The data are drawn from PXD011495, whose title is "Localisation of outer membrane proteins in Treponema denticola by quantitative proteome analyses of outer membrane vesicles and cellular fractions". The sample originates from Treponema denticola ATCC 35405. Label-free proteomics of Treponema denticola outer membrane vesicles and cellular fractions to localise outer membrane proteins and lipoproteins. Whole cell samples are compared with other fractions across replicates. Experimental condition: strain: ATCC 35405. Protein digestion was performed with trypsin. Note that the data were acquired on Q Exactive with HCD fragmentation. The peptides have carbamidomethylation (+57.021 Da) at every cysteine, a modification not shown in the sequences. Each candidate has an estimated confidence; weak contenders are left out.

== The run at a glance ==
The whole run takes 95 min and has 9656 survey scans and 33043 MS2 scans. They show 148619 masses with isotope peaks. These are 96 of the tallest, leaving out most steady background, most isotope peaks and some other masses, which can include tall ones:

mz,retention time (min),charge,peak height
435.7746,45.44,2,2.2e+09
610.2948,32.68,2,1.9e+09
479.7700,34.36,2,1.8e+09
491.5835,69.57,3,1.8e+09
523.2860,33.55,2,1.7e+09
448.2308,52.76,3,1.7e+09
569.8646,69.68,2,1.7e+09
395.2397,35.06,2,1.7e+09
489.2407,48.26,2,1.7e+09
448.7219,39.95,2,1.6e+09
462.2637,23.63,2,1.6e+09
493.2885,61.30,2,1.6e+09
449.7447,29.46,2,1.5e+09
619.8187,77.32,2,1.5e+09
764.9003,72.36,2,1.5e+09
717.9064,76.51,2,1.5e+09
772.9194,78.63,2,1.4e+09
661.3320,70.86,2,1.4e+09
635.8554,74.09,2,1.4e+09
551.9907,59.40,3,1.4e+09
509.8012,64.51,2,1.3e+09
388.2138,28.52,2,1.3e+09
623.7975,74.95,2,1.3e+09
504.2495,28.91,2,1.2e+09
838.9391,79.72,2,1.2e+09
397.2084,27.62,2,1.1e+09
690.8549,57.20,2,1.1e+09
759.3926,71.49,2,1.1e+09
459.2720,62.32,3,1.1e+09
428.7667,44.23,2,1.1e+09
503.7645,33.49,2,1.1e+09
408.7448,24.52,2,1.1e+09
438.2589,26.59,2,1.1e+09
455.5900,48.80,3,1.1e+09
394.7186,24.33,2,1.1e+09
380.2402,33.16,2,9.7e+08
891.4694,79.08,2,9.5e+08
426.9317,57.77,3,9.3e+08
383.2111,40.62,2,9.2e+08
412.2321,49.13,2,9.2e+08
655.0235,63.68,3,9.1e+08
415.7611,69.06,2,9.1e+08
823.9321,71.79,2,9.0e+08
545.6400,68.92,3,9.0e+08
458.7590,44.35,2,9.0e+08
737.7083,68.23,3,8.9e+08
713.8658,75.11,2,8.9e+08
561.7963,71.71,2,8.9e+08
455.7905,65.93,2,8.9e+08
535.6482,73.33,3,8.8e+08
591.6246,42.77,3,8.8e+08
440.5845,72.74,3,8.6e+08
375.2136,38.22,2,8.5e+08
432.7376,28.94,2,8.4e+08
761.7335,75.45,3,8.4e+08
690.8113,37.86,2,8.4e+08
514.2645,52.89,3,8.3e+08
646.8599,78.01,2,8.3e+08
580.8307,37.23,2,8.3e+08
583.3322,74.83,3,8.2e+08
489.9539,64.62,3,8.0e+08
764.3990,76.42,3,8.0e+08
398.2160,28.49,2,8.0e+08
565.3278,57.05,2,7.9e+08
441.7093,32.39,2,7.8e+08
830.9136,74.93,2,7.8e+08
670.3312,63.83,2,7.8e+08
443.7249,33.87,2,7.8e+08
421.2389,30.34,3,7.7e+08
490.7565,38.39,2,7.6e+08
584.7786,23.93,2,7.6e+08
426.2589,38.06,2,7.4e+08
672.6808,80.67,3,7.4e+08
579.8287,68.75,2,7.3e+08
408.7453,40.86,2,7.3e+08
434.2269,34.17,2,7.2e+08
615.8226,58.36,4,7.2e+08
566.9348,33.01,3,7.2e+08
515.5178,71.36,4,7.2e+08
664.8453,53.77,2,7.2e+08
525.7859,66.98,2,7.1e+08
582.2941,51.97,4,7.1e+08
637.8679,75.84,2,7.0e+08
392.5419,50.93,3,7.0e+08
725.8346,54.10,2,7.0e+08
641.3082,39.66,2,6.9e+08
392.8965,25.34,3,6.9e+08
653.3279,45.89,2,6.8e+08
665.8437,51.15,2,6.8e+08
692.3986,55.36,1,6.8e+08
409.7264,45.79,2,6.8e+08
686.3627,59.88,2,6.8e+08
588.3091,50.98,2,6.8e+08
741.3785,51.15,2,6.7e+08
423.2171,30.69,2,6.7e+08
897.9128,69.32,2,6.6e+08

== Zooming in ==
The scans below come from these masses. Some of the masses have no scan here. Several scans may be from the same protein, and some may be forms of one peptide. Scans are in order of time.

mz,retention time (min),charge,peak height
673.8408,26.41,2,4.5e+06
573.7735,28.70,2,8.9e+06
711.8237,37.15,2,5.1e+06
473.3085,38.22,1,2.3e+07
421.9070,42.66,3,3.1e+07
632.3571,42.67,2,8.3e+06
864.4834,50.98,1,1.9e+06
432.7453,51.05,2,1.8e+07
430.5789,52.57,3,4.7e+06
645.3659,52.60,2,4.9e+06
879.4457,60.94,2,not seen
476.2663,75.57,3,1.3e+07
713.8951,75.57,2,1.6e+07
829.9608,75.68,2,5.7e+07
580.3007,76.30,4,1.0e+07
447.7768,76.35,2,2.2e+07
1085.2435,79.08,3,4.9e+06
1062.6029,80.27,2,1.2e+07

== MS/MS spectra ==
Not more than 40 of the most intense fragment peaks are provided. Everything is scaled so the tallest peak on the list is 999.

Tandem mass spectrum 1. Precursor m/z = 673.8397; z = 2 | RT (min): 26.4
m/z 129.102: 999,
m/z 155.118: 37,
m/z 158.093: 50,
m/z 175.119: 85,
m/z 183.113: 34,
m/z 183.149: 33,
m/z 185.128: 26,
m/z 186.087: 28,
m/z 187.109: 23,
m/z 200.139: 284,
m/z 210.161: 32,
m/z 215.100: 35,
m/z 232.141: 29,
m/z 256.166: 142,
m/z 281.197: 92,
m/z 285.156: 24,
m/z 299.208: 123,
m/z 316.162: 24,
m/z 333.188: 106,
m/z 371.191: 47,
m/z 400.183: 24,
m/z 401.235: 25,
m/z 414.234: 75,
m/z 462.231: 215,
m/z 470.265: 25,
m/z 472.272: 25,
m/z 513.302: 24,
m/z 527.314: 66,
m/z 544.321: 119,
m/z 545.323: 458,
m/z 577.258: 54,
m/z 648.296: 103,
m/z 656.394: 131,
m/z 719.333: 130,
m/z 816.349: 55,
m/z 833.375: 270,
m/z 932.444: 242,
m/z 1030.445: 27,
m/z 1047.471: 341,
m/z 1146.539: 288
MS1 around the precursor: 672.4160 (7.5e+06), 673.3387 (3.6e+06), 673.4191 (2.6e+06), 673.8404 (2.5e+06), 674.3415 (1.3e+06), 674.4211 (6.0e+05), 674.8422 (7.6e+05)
Top candidate: AKVDVNAADETGR with an M+1 precursor
Reliability: 0.99
Source protein: Ankyrin repeat protein (TDE_2693, Q73J83)
Peak annotations: 158.09 -> y1-NH3 | 175.12 -> y1 | 183.11 -> b2-NH3 | 186.09 -> int NA | 200.14 -> b2 | 232.14 -> y2 | 281.20 -> b3-H2O | 285.16 -> int VNA | 299.21 -> b3 | 316.16 -> y3-NH3 | 333.19 -> y3 | 400.18 -> int DVNA | 414.23 -> b4 | 462.23 -> y4 | 513.30 -> b5 | 577.26 -> y5 | 648.30 -> y6 | 719.33 -> y7 | 816.35 -> y8-NH3 | 833.38 -> y8 | 932.44 -> y9 | 1030.45 -> y10-NH3 | 1047.47 -> y10 | 1146.54 -> y11

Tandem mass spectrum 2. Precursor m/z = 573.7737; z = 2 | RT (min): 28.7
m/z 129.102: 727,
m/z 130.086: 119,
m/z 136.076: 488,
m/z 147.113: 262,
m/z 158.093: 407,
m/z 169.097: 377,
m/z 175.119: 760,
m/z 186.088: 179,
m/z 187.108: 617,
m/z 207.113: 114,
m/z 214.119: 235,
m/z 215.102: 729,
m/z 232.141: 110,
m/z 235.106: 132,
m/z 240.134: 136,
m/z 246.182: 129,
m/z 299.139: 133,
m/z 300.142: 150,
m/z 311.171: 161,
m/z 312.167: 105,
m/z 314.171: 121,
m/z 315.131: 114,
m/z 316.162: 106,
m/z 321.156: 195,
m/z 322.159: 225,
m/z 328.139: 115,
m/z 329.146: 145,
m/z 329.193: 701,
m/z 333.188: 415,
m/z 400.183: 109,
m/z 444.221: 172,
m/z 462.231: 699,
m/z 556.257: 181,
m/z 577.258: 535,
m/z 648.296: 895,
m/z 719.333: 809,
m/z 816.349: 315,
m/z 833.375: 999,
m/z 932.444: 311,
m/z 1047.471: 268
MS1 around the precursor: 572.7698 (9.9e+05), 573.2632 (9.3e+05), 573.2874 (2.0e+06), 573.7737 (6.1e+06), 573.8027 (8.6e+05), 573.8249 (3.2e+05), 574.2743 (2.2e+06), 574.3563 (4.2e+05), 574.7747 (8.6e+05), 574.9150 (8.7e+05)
Top candidate: VDVNAADETGR
Reliability: 0.99
Source protein: Ankyrin repeat protein (TDE_2693, Q73J83)
Peak annotations: 158.09 -> y1-NH3 | 175.12 -> y1 | 186.09 -> int NA | 187.11 -> a2 | 214.12 -> int VN | 215.10 -> b2 | 232.14 -> y2 | 314.17 -> b3 | 316.16 -> y3-NH3 | 329.15 -> int DVN | 333.19 -> y3 | 400.18 -> int DVNA | 444.22 -> y4-H2O | 462.23 -> y4 | 577.26 -> y5 | 648.30 -> y6 | 719.33 -> y7 | 816.35 -> y8-NH3 | 833.38 -> y8 | 932.44 -> y9 | 1047.47 -> y10

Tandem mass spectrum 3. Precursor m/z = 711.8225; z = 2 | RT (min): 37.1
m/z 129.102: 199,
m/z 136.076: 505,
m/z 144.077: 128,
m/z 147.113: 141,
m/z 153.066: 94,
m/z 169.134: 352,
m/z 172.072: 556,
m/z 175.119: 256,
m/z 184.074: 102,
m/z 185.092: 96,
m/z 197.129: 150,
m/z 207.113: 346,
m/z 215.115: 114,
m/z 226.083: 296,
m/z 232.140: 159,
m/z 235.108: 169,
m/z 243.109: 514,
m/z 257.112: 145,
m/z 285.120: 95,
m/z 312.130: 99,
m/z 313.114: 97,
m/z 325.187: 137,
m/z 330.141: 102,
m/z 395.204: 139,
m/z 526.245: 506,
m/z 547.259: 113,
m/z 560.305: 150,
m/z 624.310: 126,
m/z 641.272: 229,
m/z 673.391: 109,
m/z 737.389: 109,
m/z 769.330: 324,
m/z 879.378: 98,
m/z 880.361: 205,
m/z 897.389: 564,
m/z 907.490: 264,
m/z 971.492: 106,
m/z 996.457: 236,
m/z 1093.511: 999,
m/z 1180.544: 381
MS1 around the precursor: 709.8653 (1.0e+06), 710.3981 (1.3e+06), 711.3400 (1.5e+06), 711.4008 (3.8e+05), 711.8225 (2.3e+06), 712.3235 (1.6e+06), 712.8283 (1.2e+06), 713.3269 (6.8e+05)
Top candidate: NGASPVQQDMYGR
Reliability: 0.90
Source protein: Ankyrin repeat protein (TDE_2693, Q73J83)
Peak annotations: 136.08 -> Imm-Y | 144.08 -> a2 | 169.13 -> int PV-CO | 172.07 -> b2 | 175.12 -> y1 | 185.09 -> int SP | 197.13 -> int PV | 215.12 -> a3 | 226.08 -> b3-NH3 | 232.14 -> y2 | 243.11 -> b3 | 312.13 -> b4-H2O | 313.11 -> b4-NH3 | 325.19 -> int PVQ | 330.14 -> b4 | 395.20 -> y3 | 526.25 -> y4 | 547.26 -> y9^2+ | 641.27 -> y5 | 769.33 -> y6 | 879.38 -> y7-H2O | 880.36 -> y7-NH3 | 996.46 -> y8 | 1093.51 -> y9 | 1180.54 -> y10

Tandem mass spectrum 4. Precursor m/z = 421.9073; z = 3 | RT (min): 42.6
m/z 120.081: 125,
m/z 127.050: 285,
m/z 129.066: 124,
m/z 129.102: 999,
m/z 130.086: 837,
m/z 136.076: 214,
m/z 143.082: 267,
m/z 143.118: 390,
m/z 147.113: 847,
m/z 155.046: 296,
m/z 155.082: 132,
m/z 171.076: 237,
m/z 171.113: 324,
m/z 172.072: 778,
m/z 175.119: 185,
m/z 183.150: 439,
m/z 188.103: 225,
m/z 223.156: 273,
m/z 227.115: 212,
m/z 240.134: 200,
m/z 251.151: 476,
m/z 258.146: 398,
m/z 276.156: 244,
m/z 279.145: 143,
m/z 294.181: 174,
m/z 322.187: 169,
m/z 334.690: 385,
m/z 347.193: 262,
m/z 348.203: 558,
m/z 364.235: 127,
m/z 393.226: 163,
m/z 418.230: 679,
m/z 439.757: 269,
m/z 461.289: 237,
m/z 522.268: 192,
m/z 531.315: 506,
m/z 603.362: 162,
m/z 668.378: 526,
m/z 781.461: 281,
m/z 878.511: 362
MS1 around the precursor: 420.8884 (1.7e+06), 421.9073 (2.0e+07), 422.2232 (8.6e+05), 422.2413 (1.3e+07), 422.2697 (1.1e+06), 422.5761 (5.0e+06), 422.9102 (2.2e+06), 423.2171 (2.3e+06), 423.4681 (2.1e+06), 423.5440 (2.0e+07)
Top candidate: LGNTPLHIAAEK
Reliability: 0.99
Source protein: Ankyrin repeat protein (TDE_2693, Q73J83)
Peak annotations: 129.10 -> y1-H2O | 130.09 -> y1-NH3 | 143.08 -> int AA | 143.12 -> a2 | 147.11 -> y1 | 171.11 -> b2 | 172.07 -> int GN | 223.16 -> int LH-CO | 251.15 -> int LH | 258.15 -> y2-H2O | 276.16 -> y2 | 322.19 -> int HIA | 334.69 -> y6^2+ | 347.19 -> y3 | 348.20 -> int PLH | 364.24 -> int LHI | 393.23 -> int HIAA | 418.23 -> y4 | 439.76 -> y8^2+ | 461.29 -> int PLHI | 531.32 -> y5 | 603.36 -> int PLHIAA | 668.38 -> y6 | 781.46 -> y7 | 878.51 -> y8

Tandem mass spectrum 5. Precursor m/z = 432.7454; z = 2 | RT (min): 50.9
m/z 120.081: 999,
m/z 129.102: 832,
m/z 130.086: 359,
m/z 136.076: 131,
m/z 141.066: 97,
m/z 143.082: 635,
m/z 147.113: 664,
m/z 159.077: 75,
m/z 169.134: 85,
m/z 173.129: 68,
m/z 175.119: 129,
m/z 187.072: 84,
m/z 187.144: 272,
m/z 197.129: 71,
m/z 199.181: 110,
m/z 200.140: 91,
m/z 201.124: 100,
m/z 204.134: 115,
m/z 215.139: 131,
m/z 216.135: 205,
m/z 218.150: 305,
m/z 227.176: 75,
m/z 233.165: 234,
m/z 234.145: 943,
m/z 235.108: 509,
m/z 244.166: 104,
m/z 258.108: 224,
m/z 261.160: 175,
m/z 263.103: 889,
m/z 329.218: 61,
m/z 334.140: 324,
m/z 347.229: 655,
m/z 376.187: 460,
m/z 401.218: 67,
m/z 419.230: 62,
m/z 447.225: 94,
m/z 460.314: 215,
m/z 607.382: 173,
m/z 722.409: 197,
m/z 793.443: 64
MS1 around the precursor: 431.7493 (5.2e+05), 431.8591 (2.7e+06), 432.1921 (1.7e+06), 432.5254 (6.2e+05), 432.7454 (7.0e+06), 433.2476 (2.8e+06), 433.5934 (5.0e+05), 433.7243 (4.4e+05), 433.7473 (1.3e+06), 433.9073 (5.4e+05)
Top candidate: AADFILSK
Reliability: 0.99
Source protein: Ankyrin repeat protein (TDE_2693, Q73J83)
Peak annotations: 120.08 -> Imm-F | 129.10 -> y1-H2O | 130.09 -> y1-NH3 | 143.08 -> b2 | 147.11 -> y1 | 159.08 -> int AD-CO | 173.13 -> int LS-CO | 187.07 -> int AD | 199.18 -> int IL-CO | 201.12 -> int LS | 216.14 -> y2-H2O | 227.18 -> int IL | 233.17 -> int FI-CO | 234.15 -> y2 | 235.11 -> int DF-CO | 258.11 -> b3 | 261.16 -> int FI | 263.10 -> int DF | 329.22 -> y3-H2O | 334.14 -> int ADF | 347.23 -> y3 | 376.19 -> int DFI | 447.23 -> int ADFI | 460.31 -> y4 | 607.38 -> y5 | 722.41 -> y6 | 793.44 -> y7

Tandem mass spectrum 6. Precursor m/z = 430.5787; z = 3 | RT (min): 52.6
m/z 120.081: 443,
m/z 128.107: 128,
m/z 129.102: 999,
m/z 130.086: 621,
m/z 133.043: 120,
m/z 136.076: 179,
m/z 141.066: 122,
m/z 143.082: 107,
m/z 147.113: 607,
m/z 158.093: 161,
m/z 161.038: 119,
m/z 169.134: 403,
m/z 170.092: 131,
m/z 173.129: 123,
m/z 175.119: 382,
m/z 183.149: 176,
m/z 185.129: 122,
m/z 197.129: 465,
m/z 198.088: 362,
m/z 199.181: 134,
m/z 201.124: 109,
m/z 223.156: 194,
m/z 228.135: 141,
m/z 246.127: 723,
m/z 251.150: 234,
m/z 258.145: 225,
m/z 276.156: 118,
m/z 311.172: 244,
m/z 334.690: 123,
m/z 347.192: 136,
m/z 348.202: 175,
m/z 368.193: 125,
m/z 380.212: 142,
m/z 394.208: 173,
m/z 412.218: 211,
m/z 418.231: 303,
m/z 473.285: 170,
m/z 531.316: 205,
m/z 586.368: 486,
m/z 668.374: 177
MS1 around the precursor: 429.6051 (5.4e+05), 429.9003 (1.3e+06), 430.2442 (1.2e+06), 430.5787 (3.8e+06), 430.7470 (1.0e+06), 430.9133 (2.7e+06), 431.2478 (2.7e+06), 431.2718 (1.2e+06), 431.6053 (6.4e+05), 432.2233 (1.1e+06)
Relative to scan 4, this peptide measures about 26.01 Da heavier. Recurring here: scan 4's y1, y2, y3, y4, y5, y6 and y6^2+. Shifted by that mass: scan 4's b2 to 197.13.
Top candidate: [Delta:H(2)C(2)]-LGNTPLHIAAEK
Reliability: 0.85
Runners-up: none of these (0.15)
Source protein: Ankyrin repeat protein (TDE_2693, Q73J83)
Peak annotations: 129.10 -> y1-H2O | 130.09 -> y1-NH3 | 143.08 -> int AA | 147.11 -> y1 | 169.13 -> a2 | 185.13 -> int IA | 197.13 -> b2 | 223.16 -> int LH-CO | 251.15 -> int LH | 258.15 -> y2-H2O | 276.16 -> y2 | 311.17 -> b3 | 334.69 -> y6^2+ | 347.19 -> y3 | 348.20 -> int PLH | 380.21 -> b7^2+ | 394.21 -> b4-H2O | 412.22 -> b4 | 418.23 -> y4 | 531.32 -> y5 | 668.37 -> y6

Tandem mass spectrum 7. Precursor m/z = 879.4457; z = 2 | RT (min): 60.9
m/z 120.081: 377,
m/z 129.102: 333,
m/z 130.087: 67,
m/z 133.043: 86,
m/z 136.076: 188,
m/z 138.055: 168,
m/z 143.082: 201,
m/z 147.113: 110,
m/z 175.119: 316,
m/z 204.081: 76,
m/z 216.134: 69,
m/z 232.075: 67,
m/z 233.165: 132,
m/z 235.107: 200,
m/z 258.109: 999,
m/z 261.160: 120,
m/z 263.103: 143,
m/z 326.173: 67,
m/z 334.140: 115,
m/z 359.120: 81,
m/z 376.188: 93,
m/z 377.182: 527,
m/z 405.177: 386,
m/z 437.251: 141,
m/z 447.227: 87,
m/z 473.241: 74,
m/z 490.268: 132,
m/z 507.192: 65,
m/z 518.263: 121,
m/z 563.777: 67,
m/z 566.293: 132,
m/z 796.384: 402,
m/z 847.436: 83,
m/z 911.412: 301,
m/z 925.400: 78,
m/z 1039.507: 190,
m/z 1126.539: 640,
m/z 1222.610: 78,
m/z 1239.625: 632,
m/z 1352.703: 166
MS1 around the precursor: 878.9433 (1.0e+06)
Top candidate: AADFILSKDTEEYVR with an M+1 precursor
Reliability: 0.99
Source protein: Ankyrin repeat protein (TDE_2693, Q73J83)
Peak annotations: 120.08 -> Imm-F | 136.08 -> Imm-Y | 143.08 -> b2 | 175.12 -> y1 | 216.13 -> int SK | 233.17 -> int FI-CO | 235.11 -> int DF-CO | 258.11 -> b3 | 261.16 -> int FI | 263.10 -> int DF | 334.14 -> int ADF | 376.19 -> int DFI | 377.18 -> a4 | 405.18 -> b4 | 437.25 -> y3 | 447.23 -> int ADFI | 490.27 -> a5 | 518.26 -> b5 | 563.78 -> y9^2+ | 566.29 -> y4 | 796.38 -> y6 | 911.41 -> y7 | 1039.51 -> y8 | 1126.54 -> y9 | 1239.63 -> y10 | 1352.70 -> y11

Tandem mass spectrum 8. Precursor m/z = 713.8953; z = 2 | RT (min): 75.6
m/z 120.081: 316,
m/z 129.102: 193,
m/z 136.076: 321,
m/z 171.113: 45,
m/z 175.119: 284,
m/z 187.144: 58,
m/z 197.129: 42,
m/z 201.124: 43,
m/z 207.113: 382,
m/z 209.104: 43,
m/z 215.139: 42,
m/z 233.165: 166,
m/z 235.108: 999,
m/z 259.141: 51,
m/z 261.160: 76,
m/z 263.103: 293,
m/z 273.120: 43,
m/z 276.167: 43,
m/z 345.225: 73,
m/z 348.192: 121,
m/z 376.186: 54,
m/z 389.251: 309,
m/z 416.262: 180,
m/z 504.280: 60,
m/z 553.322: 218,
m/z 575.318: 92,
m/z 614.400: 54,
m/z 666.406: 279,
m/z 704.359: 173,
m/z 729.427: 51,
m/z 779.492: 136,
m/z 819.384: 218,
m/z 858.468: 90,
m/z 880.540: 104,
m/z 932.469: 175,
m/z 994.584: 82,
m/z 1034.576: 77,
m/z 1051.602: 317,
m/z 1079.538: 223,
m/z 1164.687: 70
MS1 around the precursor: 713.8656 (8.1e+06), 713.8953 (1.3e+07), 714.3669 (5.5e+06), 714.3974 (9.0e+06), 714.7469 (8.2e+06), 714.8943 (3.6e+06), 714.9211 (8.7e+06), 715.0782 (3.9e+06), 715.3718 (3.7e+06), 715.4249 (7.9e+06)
Top candidate: DFLGNTILHAAVR
Reliability: 0.99
Source protein: Ankyrin repeat protein (TDE_2693, Q73J83)
Peak annotations: 120.08 -> Imm-F | 171.11 -> int LG | 175.12 -> y1 | 187.14 -> int TI-CO | 197.13 -> int TI-H2O | 209.10 -> int HA | 215.14 -> int TI | 233.17 -> int FL-CO | 235.11 -> a2 | 261.16 -> int FL | 263.10 -> b2 | 273.12 -> int GNT | 345.23 -> y3 | 348.19 -> a3 | 376.19 -> b3 | 416.26 -> y4 | 553.32 -> y5 | 666.41 -> y6 | 779.49 -> y7 | 880.54 -> y8 | 994.58 -> y9 | 1034.58 -> y10-NH3 | 1051.60 -> y10 | 1164.69 -> y11

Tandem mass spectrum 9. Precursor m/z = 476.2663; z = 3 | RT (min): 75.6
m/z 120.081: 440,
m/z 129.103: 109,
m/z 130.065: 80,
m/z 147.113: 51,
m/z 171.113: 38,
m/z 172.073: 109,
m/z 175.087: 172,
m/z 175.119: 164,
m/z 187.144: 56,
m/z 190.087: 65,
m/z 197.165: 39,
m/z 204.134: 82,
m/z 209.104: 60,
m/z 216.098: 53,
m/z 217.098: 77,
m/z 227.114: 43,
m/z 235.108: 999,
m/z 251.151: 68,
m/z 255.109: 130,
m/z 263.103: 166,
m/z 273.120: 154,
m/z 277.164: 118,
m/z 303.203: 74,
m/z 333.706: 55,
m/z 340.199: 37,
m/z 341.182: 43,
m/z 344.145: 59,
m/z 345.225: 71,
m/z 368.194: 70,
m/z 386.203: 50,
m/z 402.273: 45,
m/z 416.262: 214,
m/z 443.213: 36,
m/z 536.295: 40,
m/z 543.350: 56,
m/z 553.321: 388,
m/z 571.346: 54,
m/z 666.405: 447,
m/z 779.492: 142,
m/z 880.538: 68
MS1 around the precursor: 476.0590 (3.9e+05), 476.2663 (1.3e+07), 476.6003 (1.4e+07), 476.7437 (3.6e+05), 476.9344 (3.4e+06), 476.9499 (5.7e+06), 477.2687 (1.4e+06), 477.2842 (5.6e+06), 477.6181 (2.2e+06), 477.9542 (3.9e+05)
The same neutral mass as scan 8, at another charge and at about the same time. Shared peaks include that scan's b2, y1, y3, y4, y5, y6, y7 and y8.
Top candidate: DFLGNTILHAAVR
Reliability: 0.99
Source protein: Ankyrin repeat protein (TDE_2693, Q73J83)
Peak annotations: 120.08 -> Imm-F | 171.11 -> int LG | 172.07 -> int GN | 175.12 -> y1 | 209.10 -> int HA | 216.10 -> int NT | 235.11 -> a2 | 251.15 -> int LH | 255.11 -> int GNT-H2O | 263.10 -> b2 | 273.12 -> int GNT | 277.16 -> y5^2+ | 333.71 -> y6^2+ | 345.23 -> y3 | 386.20 -> int LGNT | 416.26 -> y4 | 536.30 -> y5-NH3 | 553.32 -> y5 | 666.41 -> y6 | 779.49 -> y7 | 880.54 -> y8

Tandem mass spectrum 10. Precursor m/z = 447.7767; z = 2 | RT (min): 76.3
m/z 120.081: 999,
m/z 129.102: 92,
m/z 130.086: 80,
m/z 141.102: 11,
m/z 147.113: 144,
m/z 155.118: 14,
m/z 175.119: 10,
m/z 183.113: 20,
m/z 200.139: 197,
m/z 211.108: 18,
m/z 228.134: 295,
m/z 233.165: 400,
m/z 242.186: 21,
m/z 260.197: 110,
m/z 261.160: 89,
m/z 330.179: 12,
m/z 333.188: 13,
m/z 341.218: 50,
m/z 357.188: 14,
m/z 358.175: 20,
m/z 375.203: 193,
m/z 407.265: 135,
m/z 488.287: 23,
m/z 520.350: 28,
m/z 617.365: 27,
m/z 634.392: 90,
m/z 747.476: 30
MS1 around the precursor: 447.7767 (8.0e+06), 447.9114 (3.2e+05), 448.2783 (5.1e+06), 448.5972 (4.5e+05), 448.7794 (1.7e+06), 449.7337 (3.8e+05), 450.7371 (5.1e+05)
Top candidate: FINIFLK
Reliability: 0.99
Source protein: Ankyrin repeat protein (TDE_2693, Q73J83)
Peak annotations: 120.08 -> Imm-F | 129.10 -> y1-H2O | 130.09 -> y1-NH3 | 147.11 -> y1 | 200.14 -> int IN-CO | 228.13 -> int IN | 233.17 -> a2 | 242.19 -> y2-H2O | 260.20 -> y2 | 261.16 -> b2 | 341.22 -> int INI | 357.19 -> b3-H2O | 358.18 -> b3-NH3 | 375.20 -> b3 | 407.27 -> y3 | 488.29 -> b4 | 520.35 -> y4 | 617.37 -> y5-NH3 | 634.39 -> y5 | 747.48 -> y6

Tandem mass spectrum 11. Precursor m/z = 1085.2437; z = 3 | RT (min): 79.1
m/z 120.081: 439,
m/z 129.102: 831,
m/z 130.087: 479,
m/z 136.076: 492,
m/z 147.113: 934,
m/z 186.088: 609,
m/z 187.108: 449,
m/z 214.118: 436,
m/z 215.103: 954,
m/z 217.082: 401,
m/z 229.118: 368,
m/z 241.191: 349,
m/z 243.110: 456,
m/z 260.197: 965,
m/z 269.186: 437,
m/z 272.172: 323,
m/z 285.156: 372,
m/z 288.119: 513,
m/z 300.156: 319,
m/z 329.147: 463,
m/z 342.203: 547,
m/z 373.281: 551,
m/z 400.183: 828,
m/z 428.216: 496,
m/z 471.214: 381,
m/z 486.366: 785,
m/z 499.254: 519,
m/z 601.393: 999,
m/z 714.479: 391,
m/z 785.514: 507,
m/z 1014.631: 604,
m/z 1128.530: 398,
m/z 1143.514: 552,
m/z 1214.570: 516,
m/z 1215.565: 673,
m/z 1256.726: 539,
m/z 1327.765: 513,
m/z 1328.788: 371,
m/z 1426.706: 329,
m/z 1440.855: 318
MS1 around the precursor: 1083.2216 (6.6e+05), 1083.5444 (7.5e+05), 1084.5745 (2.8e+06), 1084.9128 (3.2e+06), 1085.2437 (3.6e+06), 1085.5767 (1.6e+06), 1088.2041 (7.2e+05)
Top candidate: VDVNAADETGRSPLSEAVLANQTQAIDLLLK with an M+2 precursor
Reliability: 0.98
Source protein: Ankyrin repeat protein (TDE_2693, Q73J83)
Peak annotations: 129.10 -> y1-H2O | 130.09 -> y1-NH3 | 147.11 -> y1 | 186.09 -> int NA | 187.11 -> a2 | 214.12 -> int VN | 215.10 -> b2 | 217.08 -> int SE | 229.12 -> int ID | 243.11 -> int NQ | 260.20 -> y2 | 285.16 -> int VNA | 288.12 -> int ETG | 300.16 -> int EAV | 329.15 -> int DVN | 342.20 -> int IDL | 373.28 -> y3 | 400.18 -> int DVNA | 428.22 -> b4 | 486.37 -> y4 | 499.25 -> b5 | 601.39 -> y5 | 714.48 -> y6 | 785.51 -> y7 | 1014.63 -> y9 | 1128.53 -> b11 | 1215.57 -> b12 | 1256.73 -> y11 | 1327.77 -> y12 | 1440.86 -> y13

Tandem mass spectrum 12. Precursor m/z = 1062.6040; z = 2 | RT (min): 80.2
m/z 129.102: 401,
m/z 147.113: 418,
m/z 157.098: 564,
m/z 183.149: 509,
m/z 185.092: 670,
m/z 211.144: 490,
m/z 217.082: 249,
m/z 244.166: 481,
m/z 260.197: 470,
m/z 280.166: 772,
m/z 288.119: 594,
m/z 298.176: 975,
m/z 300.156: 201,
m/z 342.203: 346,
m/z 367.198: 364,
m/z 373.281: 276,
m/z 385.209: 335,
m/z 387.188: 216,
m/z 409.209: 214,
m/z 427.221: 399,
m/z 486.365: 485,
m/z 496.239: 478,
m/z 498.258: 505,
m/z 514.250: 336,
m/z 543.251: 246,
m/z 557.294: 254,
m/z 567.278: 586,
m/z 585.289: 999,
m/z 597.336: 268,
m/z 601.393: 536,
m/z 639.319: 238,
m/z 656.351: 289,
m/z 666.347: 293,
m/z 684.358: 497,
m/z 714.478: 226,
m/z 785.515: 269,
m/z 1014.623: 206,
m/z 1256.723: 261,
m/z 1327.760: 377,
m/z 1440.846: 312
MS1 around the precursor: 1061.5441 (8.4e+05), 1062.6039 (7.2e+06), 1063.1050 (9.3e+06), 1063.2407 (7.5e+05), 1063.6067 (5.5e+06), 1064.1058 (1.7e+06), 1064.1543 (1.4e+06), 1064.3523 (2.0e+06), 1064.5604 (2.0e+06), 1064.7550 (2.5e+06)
Top candidate: SPLSEAVLANQTQAIDLLLK
Reliability: 0.99
Source protein: Ankyrin repeat protein (TDE_2693, Q73J83)
Peak annotations: 129.10 -> y1-H2O | 147.11 -> y1 | 157.10 -> a2 | 183.15 -> int PL-CO | 185.09 -> b2 | 211.14 -> int PL | 217.08 -> int SE | 260.20 -> y2 | 280.17 -> b3-H2O | 288.12 -> int SEA | 298.18 -> b3 | 300.16 -> int EAV | 342.20 -> int IDL | 367.20 -> b4-H2O | 373.28 -> y3 | 385.21 -> b4 | 387.19 -> int SEAV | 427.22 -> int PLSE | 486.37 -> y4 | 496.24 -> b5-H2O | 498.26 -> int PLSEA | 514.25 -> b5 | 557.29 -> a6 | 567.28 -> b6-H2O | 585.29 -> b6 | 601.39 -> y5 | 666.35 -> b7-H2O | 684.36 -> b7 | 714.48 -> y6 | 785.52 -> y7 | 1014.62 -> y9 | 1256.72 -> y11 | 1327.76 -> y12 | 1440.85 -> y13

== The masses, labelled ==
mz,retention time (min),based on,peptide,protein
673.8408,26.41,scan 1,AKVDVNAADETGR with an M+1 precursor,Ankyrin repeat protein (Q73J83)
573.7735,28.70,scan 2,VDVNAADETGR,Ankyrin repeat protein (Q73J83)
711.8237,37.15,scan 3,NGASPVQQDMYGR,Ankyrin repeat protein (Q73J83)
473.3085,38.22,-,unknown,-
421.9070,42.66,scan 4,LGNTPLHIAAEK,Ankyrin repeat protein (Q73J83)
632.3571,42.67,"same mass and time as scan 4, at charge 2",LGNTPLHIAAEK,Ankyrin repeat protein (Q73J83)
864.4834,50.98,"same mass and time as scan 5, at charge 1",AADFILSK,Ankyrin repeat protein (Q73J83)
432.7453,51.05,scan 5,AADFILSK,Ankyrin repeat protein (Q73J83)
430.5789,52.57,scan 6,[Delta:H(2)C(2)]-LGNTPLHIAAEK,Ankyrin repeat protein (Q73J83)
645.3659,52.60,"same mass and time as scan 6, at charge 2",[Delta:H(2)C(2)]-LGNTPLHIAAEK,Ankyrin repeat protein (Q73J83)
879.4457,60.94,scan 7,AADFILSKDTEEYVR with an M+1 precursor,Ankyrin repeat protein (Q73J83)
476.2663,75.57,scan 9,DFLGNTILHAAVR,Ankyrin repeat protein (Q73J83)
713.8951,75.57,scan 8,DFLGNTILHAAVR,Ankyrin repeat protein (Q73J83)
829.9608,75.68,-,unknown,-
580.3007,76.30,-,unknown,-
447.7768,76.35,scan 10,FINIFLK,Ankyrin repeat protein (Q73J83)
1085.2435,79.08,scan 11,VDVNAADETGRSPLSEAVLANQTQAIDLLLK with an M+2 precursor,Ankyrin repeat protein (Q73J83)
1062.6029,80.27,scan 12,SPLSEAVLANQTQAIDLLLK,Ankyrin repeat protein (Q73J83)

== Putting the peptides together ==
- Scans 1, 2, 3, 4, 5, 6, 7, 8, 9, 10, 11 and 12: 10 peptides of Ankyrin repeat protein (TDE_2693, Q73J83). These scans cover residues 479-490, 611-623, 629-643 and 667-719 of its 933 residues.